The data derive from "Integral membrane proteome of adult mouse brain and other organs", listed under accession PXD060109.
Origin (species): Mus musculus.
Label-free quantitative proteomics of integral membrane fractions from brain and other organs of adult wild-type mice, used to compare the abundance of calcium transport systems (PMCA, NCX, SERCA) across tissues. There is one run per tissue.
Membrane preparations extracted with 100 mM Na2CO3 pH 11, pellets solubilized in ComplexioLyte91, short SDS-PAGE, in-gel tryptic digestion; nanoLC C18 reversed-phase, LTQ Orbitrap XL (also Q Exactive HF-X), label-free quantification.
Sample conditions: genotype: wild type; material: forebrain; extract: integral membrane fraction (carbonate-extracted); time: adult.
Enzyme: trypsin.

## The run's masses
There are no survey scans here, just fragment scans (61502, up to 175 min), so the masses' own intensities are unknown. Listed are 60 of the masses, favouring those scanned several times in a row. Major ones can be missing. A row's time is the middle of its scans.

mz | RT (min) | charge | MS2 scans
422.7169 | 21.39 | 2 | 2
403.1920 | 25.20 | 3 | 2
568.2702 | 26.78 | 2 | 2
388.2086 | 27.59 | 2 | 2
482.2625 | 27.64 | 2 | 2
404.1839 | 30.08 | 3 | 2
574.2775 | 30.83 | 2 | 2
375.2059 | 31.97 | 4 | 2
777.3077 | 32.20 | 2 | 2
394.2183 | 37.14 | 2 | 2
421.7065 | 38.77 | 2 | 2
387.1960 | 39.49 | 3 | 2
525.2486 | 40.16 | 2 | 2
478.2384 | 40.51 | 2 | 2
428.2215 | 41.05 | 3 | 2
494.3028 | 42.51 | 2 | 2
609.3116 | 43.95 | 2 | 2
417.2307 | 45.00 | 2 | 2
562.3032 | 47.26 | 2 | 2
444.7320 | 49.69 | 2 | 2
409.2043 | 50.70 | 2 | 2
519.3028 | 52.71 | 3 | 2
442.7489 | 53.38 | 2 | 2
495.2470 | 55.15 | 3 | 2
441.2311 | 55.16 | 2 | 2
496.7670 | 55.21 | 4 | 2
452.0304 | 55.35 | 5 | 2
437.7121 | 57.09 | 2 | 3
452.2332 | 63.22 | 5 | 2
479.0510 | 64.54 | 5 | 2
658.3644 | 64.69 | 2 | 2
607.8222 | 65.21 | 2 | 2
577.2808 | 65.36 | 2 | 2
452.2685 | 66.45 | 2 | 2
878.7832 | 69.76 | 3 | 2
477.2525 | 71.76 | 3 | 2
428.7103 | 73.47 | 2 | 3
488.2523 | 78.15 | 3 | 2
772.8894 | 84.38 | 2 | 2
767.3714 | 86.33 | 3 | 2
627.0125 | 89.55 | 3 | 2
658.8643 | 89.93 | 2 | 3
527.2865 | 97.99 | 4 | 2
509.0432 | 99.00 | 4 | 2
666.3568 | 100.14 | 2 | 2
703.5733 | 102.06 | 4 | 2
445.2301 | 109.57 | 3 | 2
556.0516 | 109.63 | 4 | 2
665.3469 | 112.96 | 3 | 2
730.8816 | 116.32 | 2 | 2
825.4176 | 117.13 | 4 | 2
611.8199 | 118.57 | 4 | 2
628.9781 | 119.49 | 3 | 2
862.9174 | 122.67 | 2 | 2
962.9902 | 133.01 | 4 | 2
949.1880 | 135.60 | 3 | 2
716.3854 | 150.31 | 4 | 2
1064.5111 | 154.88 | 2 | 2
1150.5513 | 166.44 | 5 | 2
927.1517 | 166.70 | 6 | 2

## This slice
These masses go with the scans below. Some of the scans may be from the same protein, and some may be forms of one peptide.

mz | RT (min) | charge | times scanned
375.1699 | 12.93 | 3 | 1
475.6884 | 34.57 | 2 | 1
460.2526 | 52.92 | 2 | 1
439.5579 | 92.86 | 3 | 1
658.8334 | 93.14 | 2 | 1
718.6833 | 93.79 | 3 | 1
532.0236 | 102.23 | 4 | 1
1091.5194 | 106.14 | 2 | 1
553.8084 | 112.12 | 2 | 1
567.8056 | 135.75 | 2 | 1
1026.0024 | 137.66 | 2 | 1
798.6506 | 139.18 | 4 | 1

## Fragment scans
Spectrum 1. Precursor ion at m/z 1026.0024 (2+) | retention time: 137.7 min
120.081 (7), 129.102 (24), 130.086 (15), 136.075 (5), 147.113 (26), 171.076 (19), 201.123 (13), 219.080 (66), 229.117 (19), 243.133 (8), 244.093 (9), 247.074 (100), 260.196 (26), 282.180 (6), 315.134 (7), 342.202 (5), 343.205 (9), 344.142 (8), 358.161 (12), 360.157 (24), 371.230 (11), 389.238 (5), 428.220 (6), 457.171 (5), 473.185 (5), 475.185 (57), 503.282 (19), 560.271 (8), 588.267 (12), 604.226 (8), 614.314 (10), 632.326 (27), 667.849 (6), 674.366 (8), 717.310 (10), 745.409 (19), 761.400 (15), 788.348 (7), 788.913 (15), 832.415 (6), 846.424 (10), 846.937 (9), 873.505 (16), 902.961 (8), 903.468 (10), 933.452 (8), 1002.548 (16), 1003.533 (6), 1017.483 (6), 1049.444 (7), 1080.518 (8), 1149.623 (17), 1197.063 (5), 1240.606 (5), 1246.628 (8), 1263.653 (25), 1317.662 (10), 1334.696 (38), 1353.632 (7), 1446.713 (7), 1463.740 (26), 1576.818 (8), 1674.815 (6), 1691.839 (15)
Leading candidate: DMIDLEANFEKIENELK
How sure: 0.99
Lower-ranked matches: -
Assigned peaks: {"immonium F": 120.081, "y1-H2O": 129.102, "y1-NH3": 130.086, "y1": 147.113, "ID-CO internal": 201.123, "a2": 219.080, "ID internal": 229.117, "LE internal": 243.133, "EN internal": 244.093, "b2": 247.074, "y2": 260.196, "IDL internal": 342.202, "DLE internal": 358.161, "b3": 360.157, "y3-H2O": 371.230, "y3": 389.238, "b4-H2O": 457.171, "b4": 475.185, "y4": 503.282, "a5": 560.271, "b5": 588.267, "y5-H2O": 614.314, "y5": 632.326, "y11++": 667.849, "b6": 717.310, "y6": 745.409, "b7": 788.348, "y13++": 788.913, "y14++": 846.424, "y7": 873.505, "y15++": 902.961, "y15++ isotope": 903.468, "y8": 1002.548, "prec-NH3++": 1017.483, "b9": 1049.444, "y9": 1149.623, "y10-NH3": 1246.628, "y10": 1263.653, "y11-NH3": 1317.662, "y11": 1334.696, "y12-NH3": 1446.713, "y12": 1463.740, "y13": 1576.818, "y14-NH3": 1674.815, "y14": 1691.839}

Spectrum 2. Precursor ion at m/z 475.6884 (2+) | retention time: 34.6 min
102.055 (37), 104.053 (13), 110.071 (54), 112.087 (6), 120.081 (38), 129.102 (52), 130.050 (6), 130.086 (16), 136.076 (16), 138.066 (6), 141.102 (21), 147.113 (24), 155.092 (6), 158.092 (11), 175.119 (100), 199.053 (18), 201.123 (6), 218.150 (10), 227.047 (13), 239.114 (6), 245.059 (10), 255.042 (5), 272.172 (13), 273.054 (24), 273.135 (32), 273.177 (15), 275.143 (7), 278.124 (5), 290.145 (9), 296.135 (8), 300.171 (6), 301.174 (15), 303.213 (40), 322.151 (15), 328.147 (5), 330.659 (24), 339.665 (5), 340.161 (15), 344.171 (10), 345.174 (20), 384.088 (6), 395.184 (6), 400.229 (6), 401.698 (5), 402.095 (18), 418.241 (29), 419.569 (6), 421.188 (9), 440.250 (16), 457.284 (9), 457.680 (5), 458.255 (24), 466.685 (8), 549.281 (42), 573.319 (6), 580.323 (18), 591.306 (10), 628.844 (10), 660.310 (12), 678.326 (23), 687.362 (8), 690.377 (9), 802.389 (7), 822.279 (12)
Leading candidate: C(+39.99)EEMDRK
How sure: 0.75
Lower-ranked matches: -
Assigned peaks: {"immonium E": 102.055, "immonium M": 104.053, "immonium R-NH3": 112.087, "y1-H2O": 129.102, "y1-NH3": 130.086, "y1": 147.113, "a2": 245.059, "b2-H2O": 255.042, "b2": 273.054, "y4++": 275.143, "y2": 303.213, "y5-H2O++": 330.659, "y5++": 339.665, "b3-H2O": 384.088, "y6-H2O++": 395.184, "y3-H2O": 400.229, "b3": 402.095, "y3": 418.241, "prec-H2O++": 466.685, "y4": 549.281, "y5-H2O": 660.310, "y5": 678.326}

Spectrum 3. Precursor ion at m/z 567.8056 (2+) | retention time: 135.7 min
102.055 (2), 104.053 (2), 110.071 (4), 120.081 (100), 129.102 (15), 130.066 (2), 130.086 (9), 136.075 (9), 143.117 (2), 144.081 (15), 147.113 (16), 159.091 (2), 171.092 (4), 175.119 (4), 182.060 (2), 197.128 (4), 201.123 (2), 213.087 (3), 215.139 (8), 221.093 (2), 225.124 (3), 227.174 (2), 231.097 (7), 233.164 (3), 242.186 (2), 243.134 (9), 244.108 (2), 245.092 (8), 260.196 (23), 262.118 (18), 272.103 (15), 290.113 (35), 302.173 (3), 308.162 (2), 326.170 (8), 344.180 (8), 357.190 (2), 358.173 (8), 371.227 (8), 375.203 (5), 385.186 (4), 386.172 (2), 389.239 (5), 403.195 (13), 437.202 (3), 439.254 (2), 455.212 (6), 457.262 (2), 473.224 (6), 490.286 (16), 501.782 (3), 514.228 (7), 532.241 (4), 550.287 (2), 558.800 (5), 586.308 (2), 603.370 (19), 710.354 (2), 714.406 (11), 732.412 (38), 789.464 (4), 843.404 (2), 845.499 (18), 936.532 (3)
Leading candidate: (+27.99)-NFLELTELK
How sure: 0.85
Lower-ranked matches: -
Assigned peaks: {"immonium E": 102.055, "immonium F": 120.081, "y1-H2O": 129.102, "y1-NH3": 130.086, "y1": 147.113, "LT-H2O internal": 197.128, "TE-H2O internal": 213.087, "LT internal": 215.139, "LE-H2O internal": 225.124, "TE internal": 231.097, "y2-H2O": 242.186, "LE internal": 243.134, "y2": 260.196, "a2": 262.118, "b2-H2O": 272.103, "b2": 290.113, "ELT-H2O internal": 326.170, "ELT internal": 344.180, "y3-H2O": 371.227, "a3": 375.203, "b3-H2O": 385.186, "b3-NH3": 386.172, "y3": 389.239, "b3": 403.195, "LELT internal": 457.262, "ELTE internal": 473.224, "y4": 490.286, "b4-H2O": 514.228, "b4": 532.241, "prec-H2O++": 558.800, "y5": 603.370, "y6-H2O": 714.406, "y6": 732.412, "y7": 845.499}

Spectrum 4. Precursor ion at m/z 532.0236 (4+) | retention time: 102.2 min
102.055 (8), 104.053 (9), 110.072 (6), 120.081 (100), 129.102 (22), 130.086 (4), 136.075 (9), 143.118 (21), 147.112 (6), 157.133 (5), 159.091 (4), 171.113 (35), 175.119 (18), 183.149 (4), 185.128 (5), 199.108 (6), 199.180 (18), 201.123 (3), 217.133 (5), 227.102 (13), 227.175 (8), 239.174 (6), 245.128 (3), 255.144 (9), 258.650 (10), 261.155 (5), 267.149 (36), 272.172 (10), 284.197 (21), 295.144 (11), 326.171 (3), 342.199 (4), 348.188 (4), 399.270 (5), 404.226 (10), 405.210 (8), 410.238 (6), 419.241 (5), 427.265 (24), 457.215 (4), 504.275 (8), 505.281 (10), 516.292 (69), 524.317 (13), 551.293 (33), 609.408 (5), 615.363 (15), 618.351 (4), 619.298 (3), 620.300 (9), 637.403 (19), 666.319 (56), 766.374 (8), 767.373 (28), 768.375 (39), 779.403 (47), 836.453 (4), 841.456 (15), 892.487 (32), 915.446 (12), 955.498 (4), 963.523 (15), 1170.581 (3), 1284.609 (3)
Leading candidate: KANIPIMDTGENPEVPFPR
How sure: 0.99
Lower-ranked matches: -
Assigned peaks: {"immonium E": 102.055, "immonium M": 104.053, "immonium F": 120.081, "y1": 175.119, "y2-NH3": 255.144, "y4++": 258.650, "y2": 272.172, "PEV internal": 326.171, "a4": 399.270, "b4-NH3": 410.238, "y3": 419.241, "b4": 427.265, "PIMD internal": 457.215, "y4": 516.292, "b5": 524.317, "a6": 609.408, "y5": 615.363, "b6": 637.403, "y7": 841.456, "y8": 955.498, "b11": 1170.581}

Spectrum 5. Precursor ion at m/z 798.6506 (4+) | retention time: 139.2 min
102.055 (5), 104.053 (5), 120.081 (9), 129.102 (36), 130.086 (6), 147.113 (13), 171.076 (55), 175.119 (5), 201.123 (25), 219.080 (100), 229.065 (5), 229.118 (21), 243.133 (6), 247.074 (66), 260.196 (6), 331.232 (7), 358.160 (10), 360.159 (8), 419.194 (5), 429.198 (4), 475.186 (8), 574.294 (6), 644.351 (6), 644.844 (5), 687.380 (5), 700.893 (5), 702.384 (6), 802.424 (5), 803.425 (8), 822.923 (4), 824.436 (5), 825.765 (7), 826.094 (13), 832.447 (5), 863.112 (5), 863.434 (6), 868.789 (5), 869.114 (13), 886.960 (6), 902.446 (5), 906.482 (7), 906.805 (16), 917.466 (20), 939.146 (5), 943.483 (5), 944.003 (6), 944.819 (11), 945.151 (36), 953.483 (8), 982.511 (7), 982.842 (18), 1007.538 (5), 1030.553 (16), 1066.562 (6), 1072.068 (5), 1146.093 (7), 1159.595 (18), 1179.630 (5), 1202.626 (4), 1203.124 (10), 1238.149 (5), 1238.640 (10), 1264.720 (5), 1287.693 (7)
Relative to scan 1, this peptide measures about 1140.58 Da heavier. Shared peaks include scan 1's b2, b3, b4, y1 and y2. Shifted by that mass, divided by the ion's charge: that scan's y11++ to 1238.149 (y21++ here).
Leading candidate: DMIDLEANFEKIENELKEINTNQEALK
How sure: 0.99
Lower-ranked matches: -
Assigned peaks: {"immonium E": 102.055, "immonium M": 104.053, "immonium F": 120.081, "y1-H2O": 129.102, "y1-NH3": 130.086, "y1": 147.113, "ID-CO internal": 201.123, "a2": 219.080, "b2-H2O": 229.065, "ID internal": 229.118, "LE internal": 243.133, "b2": 247.074, "y2": 260.196, "y3": 331.232, "DLE internal": 358.160, "b3": 360.159, "DLEA internal": 429.198, "b4": 475.186, "y11++": 644.351, "y12++": 700.893, "y6": 702.384, "y7": 803.425, "y21+++": 825.765, "y21+++ isotope": 826.094, "y22+++": 868.789, "y15++": 886.960, "y23+++": 906.482, "y8": 917.466, "y16++": 943.483, "y24+++": 944.819, "y24+++ isotope": 945.151, "y25+++": 982.511, "y25+++ isotope": 982.842, "y17++": 1007.538, "y9": 1030.553, "y18++": 1072.068, "y10": 1159.595, "y20++": 1202.626, "y20++ isotope": 1203.124, "y21++": 1238.149, "y11": 1287.693}

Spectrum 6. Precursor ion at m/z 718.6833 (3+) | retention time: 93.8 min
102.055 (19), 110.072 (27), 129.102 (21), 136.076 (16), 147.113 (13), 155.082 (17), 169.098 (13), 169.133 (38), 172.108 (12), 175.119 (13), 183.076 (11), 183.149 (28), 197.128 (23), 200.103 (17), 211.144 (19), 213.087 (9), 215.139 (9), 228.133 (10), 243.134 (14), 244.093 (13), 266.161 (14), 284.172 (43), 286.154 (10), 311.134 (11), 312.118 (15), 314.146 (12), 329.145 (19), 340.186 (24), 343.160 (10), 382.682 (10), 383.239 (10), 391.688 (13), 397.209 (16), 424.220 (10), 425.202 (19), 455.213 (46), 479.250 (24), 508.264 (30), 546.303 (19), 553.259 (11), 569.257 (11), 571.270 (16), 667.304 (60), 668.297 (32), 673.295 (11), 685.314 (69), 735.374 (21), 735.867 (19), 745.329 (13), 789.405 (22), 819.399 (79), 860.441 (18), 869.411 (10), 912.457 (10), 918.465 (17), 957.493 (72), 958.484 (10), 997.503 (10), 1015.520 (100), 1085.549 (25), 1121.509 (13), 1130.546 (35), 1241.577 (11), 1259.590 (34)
Leading candidate: QAEIENPLEDPVTGDYVHK
How sure: 0.99
Lower-ranked matches: -
Assigned peaks: {"immonium E": 102.055, "immonium H": 110.072, "y1-H2O": 129.102, "immonium Y": 136.076, "y1": 147.113, "PV-CO internal": 169.133, "a2": 172.108, "b2-NH3": 183.076, "PL-CO internal": 183.149, "PV internal": 197.128, "b2": 200.103, "PL internal": 211.144, "DP internal": 213.087, "EI-CO internal": 215.139, "EI internal": 243.134, "EN internal": 244.093, "y2-H2O": 266.161, "y2": 284.172, "b3-H2O": 311.134, "b3-NH3": 312.118, "b3": 329.145, "PLE internal": 340.186, "y3": 383.239, "b4-H2O": 424.220, "b4-NH3": 425.202, "PLED internal": 455.213, "y9++": 508.264, "y4": 546.303, "b5-H2O": 553.259, "b5": 571.270, "b6-H2O": 667.304, "b6": 685.314, "y7": 819.399, "y8": 918.465, "y9-H2O": 997.503, "y9": 1015.520, "b10-H2O": 1121.509, "y10": 1130.546, "y11-H2O": 1241.577, "y11": 1259.590}

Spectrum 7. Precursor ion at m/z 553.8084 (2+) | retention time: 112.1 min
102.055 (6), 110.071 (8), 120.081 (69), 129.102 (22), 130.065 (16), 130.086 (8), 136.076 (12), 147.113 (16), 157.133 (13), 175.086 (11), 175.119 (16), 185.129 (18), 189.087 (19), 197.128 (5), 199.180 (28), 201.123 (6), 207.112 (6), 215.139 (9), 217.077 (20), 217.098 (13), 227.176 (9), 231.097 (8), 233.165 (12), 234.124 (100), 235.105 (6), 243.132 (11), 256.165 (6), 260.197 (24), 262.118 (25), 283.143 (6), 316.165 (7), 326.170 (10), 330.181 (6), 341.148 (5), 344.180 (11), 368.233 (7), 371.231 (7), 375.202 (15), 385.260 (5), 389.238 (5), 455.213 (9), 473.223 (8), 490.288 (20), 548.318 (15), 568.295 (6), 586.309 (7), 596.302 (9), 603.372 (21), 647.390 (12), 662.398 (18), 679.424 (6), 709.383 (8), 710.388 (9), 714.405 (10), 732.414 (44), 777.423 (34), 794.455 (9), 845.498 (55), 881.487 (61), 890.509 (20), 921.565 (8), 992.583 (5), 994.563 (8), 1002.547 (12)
Relative to scan 3, the neutral mass is about 27.99 Da lighter. Recurring here: that scan's y1, y2, y3, y4, y5, y6 and y7. Shifted by that mass: scan 3's b2 to 262.118, b3 to 375.202.
Leading candidate: NFLELTELK
How sure: 0.99
Lower-ranked matches: -
Assigned peaks: {"immonium E": 102.055, "immonium F": 120.081, "y1-H2O": 129.102, "y1-NH3": 130.086, "y1": 147.113, "LT-H2O internal": 197.128, "LT internal": 215.139, "TE internal": 231.097, "a2": 234.124, "LE internal": 243.132, "y2": 260.197, "b2": 262.118, "ELT-H2O internal": 326.170, "ELT internal": 344.180, "y3-H2O": 371.231, "b3": 375.202, "y3": 389.238, "ELTE internal": 473.223, "y4": 490.288, "y5": 603.372, "y6-H2O": 714.405, "y6": 732.414, "y7": 845.498}
Probably co-isolated: ILSFVYPIR, 2+, precursor 554.33. Ions: y1 175.119, b2 227.176, y4 548.318, y5 647.390, y6 794.455, y7 881.487

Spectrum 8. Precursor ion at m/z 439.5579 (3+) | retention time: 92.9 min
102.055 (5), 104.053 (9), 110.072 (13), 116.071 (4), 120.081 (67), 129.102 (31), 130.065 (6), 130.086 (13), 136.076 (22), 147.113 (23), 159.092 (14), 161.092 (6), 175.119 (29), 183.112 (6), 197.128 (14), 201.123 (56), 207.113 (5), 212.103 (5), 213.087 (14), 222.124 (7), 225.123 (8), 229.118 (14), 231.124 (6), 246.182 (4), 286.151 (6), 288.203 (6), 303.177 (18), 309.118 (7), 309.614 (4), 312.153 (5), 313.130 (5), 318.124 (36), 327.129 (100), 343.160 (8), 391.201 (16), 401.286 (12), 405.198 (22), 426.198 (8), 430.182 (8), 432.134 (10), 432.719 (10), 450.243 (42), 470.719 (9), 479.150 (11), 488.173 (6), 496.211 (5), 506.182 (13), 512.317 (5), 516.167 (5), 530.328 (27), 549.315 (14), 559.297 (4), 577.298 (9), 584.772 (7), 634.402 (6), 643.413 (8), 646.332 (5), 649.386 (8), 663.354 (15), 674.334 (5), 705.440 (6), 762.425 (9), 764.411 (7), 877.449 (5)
Leading candidate: DLNPDVNVFQR
How sure: 0.99
Lower-ranked matches: -
Assigned peaks: {"immonium F": 120.081, "y1": 175.119, "a2": 201.123, "b2": 229.118, "y2-NH3": 286.151, "y2": 303.177, "PDV internal": 312.153, "NPD internal": 327.129, "b3": 343.160, "NPDV internal": 426.198, "y3": 450.243, "y4": 549.315, "y5-NH3": 646.332, "y5": 663.354, "y6": 762.425, "y7": 877.449}

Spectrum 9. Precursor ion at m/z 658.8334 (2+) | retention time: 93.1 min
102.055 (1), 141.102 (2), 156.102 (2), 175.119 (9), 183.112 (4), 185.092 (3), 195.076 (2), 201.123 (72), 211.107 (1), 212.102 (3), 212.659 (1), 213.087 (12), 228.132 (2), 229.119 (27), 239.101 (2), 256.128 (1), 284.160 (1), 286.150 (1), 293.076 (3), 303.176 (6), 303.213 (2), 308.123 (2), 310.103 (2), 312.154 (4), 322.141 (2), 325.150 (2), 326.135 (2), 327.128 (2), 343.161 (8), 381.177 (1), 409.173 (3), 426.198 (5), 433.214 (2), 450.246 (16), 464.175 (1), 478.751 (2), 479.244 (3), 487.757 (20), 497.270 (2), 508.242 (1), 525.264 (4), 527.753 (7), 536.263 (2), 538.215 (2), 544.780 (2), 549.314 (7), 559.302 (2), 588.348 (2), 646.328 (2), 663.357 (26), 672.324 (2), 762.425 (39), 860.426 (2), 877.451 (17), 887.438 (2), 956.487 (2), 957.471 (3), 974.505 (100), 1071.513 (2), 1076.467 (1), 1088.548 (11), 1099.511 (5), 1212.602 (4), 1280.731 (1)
The same neutral mass as scan 8, in a different charge state and at about the same time. The peaks in common include that scan's b3, y1, y2, y3, y4, y5, y6 and y7.
Leading candidate: DLNPDVNVFQR
How sure: 0.99
Lower-ranked matches: -
Assigned peaks: {"y1": 175.119, "PD-CO internal": 185.092, "a2": 201.123, "b2-H2O": 211.107, "NP internal": 212.102, "PD internal": 213.087, "LN internal": 228.132, "b2": 229.119, "y2-NH3": 286.150, "y2": 303.176, "PDV internal": 312.154, "b3-H2O": 325.150, "b3-NH3": 326.135, "NPD internal": 327.128, "b3": 343.161, "NPDV internal": 426.198, "y3": 450.246, "y8-H2O++": 478.751, "y8-NH3++": 479.244, "y8++": 487.757, "PDVNV internal": 525.264, "y9-NH3++": 536.263, "b5-NH3": 538.215, "y9++": 544.780, "y4": 549.314, "y5-NH3": 646.328, "y5": 663.357, "y6": 762.425, "y7-NH3": 860.426, "y7": 877.451, "y8-H2O": 956.487, "y8-NH3": 957.471, "y8": 974.505, "y9-NH3": 1071.513, "y9": 1088.548}

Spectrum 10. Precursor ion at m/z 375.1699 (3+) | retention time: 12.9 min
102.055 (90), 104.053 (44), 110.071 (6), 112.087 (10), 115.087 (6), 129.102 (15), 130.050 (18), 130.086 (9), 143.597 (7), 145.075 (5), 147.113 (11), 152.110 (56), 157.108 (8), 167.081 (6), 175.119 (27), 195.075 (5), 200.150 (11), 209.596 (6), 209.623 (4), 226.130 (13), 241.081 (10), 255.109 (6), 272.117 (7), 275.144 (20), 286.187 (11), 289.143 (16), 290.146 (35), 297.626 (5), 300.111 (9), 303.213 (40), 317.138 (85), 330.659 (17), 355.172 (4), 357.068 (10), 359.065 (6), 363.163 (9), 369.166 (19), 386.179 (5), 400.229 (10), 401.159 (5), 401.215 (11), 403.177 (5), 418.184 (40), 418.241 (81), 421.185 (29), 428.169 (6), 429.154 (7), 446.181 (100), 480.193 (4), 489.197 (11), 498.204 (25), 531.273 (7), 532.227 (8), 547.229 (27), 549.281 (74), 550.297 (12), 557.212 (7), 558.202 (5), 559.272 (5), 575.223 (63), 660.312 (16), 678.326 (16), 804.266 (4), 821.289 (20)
Leading candidate: RC(+57.02)EEMDRK
How sure: 0.99
Lower-ranked matches: -
Assigned peaks: {"immonium E": 102.055, "immonium M": 104.053, "immonium R-NH3": 112.087, "y1-H2O": 129.102, "y1-NH3": 130.086, "y2-NH3++": 143.597, "y1": 147.113, "y2++": 152.110, "y3++": 209.623, "y4++": 275.144, "y2-NH3": 286.187, "a2": 289.143, "b2-NH3": 300.111, "y2": 303.213, "b2": 317.138, "y5-H2O++": 330.659, "prec-H2O+++": 369.166, "y3-H2O": 400.229, "y3-NH3": 401.215, "MDR internal": 403.177, "a3": 418.184, "y3": 418.241, "b3-H2O": 428.169, "b3-NH3": 429.154, "b3": 446.181, "b7-H2O++": 480.193, "b7++": 489.197, "y4-H2O": 531.273, "a4": 547.229, "y4": 549.281, "b4-H2O": 557.212, "b4-NH3": 558.202, "b4": 575.223, "y5-H2O": 660.312, "y5": 678.326, "b6-NH3": 804.266, "b6": 821.289}

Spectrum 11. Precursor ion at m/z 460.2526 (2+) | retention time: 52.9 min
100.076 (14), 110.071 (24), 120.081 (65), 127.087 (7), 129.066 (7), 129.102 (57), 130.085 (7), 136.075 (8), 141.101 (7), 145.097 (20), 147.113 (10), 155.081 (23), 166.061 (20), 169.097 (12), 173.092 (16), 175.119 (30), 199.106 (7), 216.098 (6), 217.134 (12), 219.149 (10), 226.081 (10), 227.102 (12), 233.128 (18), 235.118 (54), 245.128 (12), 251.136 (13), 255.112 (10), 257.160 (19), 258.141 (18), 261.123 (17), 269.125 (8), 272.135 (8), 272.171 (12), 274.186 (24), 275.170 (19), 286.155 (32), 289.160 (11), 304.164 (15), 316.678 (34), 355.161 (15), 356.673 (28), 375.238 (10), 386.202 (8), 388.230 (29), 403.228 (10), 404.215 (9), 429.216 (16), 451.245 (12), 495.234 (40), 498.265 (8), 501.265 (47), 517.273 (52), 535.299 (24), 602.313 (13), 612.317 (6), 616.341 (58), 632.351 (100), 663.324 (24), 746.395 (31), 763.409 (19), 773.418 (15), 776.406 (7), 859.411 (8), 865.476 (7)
Leading candidate: K(+27.99)FVNEVR
How sure: 0.70
Lower-ranked matches: (+27.99)-KFVNEVR, 0.20
Assigned peaks (best match): {"immonium F": 120.081, "a1": 129.102, "y1": 175.119, "y2-NH3": 257.160, "y2": 274.186, "b2-H2O": 286.155, "b2": 304.164, "a3": 375.238, "b3-NH3": 386.202, "b3": 403.228, "prec-H2O++": 451.245, "b4": 517.273, "y5": 616.341, "y6": 763.409}

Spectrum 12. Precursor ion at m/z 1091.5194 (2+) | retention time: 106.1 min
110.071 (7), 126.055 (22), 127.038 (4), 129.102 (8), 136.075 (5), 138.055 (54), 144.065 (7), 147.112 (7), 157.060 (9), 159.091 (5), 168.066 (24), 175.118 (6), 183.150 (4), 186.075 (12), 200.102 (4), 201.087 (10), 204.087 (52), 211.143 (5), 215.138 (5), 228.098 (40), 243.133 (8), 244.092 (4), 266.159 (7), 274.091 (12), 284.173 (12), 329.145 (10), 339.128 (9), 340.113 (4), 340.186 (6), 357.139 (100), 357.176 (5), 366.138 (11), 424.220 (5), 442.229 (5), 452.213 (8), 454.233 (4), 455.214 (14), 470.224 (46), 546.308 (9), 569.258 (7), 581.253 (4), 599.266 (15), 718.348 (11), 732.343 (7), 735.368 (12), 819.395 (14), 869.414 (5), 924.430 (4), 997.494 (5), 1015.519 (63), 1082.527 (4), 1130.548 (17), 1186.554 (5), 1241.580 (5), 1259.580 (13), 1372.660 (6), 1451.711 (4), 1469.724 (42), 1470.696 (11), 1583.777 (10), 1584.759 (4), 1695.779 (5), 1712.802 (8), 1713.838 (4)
Compared with scan 6, this peptide measures about 28.00 Da heavier. Recurring here: scan 6's y1, y2, y4, y7, y9, y10 and y11. Moved by the same mass: scan 6's b2 to 228.098, b3 to 357.139, b5 to 599.266.
Leading candidate: (+27.99)-QAEIENPLEDPVTGDYVHK
How sure: 0.90
Lower-ranked matches: -
Assigned peaks: {"immonium H": 110.071, "y1-H2O": 129.102, "immonium Y": 136.075, "y1": 147.112, "b1": 157.060, "PL-CO internal": 183.150, "a2": 200.102, "AE internal": 201.087, "PL internal": 211.143, "EI-CO internal": 215.138, "b2": 228.098, "EI internal": 243.133, "EN internal": 244.092, "y2-H2O": 266.159, "y2": 284.173, "a3": 329.145, "b3-H2O": 339.128, "b3-NH3": 340.113, "PLE internal": 340.186, "b3": 357.139, "IEN internal": 357.176, "a4": 442.229, "b4-H2O": 452.213, "PLED internal": 455.214, "b4": 470.224, "y4": 546.308, "b5-H2O": 581.253, "b5": 599.266, "y6": 718.348, "y13++": 735.368, "y7": 819.395, "y9-H2O": 997.494, "y9": 1015.519, "prec-H2O++": 1082.527, "y10": 1130.548, "y11-H2O": 1241.580, "y11": 1259.580, "y12": 1372.660, "y13-H2O": 1451.711, "y13": 1469.724, "y14": 1583.777, "y15-NH3": 1695.779, "y15": 1712.802}

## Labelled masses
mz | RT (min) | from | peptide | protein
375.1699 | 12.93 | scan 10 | RC(+57.02)EEMDRK | Atp6v0a1
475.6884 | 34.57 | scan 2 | C(+39.99)EEMDRK (uncertain) | Atp6v0a1, if the peptide is right
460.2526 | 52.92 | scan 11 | K(+27.99)FVNEVR (site uncertain) | Atp6v0a1 (or a close relative)
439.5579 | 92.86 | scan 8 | DLNPDVNVFQR | Atp6v0a1
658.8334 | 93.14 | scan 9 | DLNPDVNVFQR | Atp6v0a1
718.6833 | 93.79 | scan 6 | QAEIENPLEDPVTGDYVHK | Atp6v0a1
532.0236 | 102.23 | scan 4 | KANIPIMDTGENPEVPFPR | Atp6v0a1
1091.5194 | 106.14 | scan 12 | (+27.99)-QAEIENPLEDPVTGDYVHK | Atp6v0a1
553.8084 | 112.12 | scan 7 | NFLELTELK | Atp6v0a1
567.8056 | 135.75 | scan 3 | (+27.99)-NFLELTELK | Atp6v0a1
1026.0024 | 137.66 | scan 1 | DMIDLEANFEKIENELK | Atp6v0a1
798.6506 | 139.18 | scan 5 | DMIDLEANFEKIENELKEINTNQEALK | Atp6v0a1

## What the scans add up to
- Scans 1, 3, 4, 5, 6, 7, 8, 9, 10, 11 and 12: 8 peptides of V-type proton ATPase 116 kDa subunit a 1 (Atp6v0a1, Q9Z1G4). These scans cover residues 39-64, 74-119, 121-129 and 206-224 of its 839 residues. 1 of the peptides could also come from a close relative. Scan 2 may belong here too.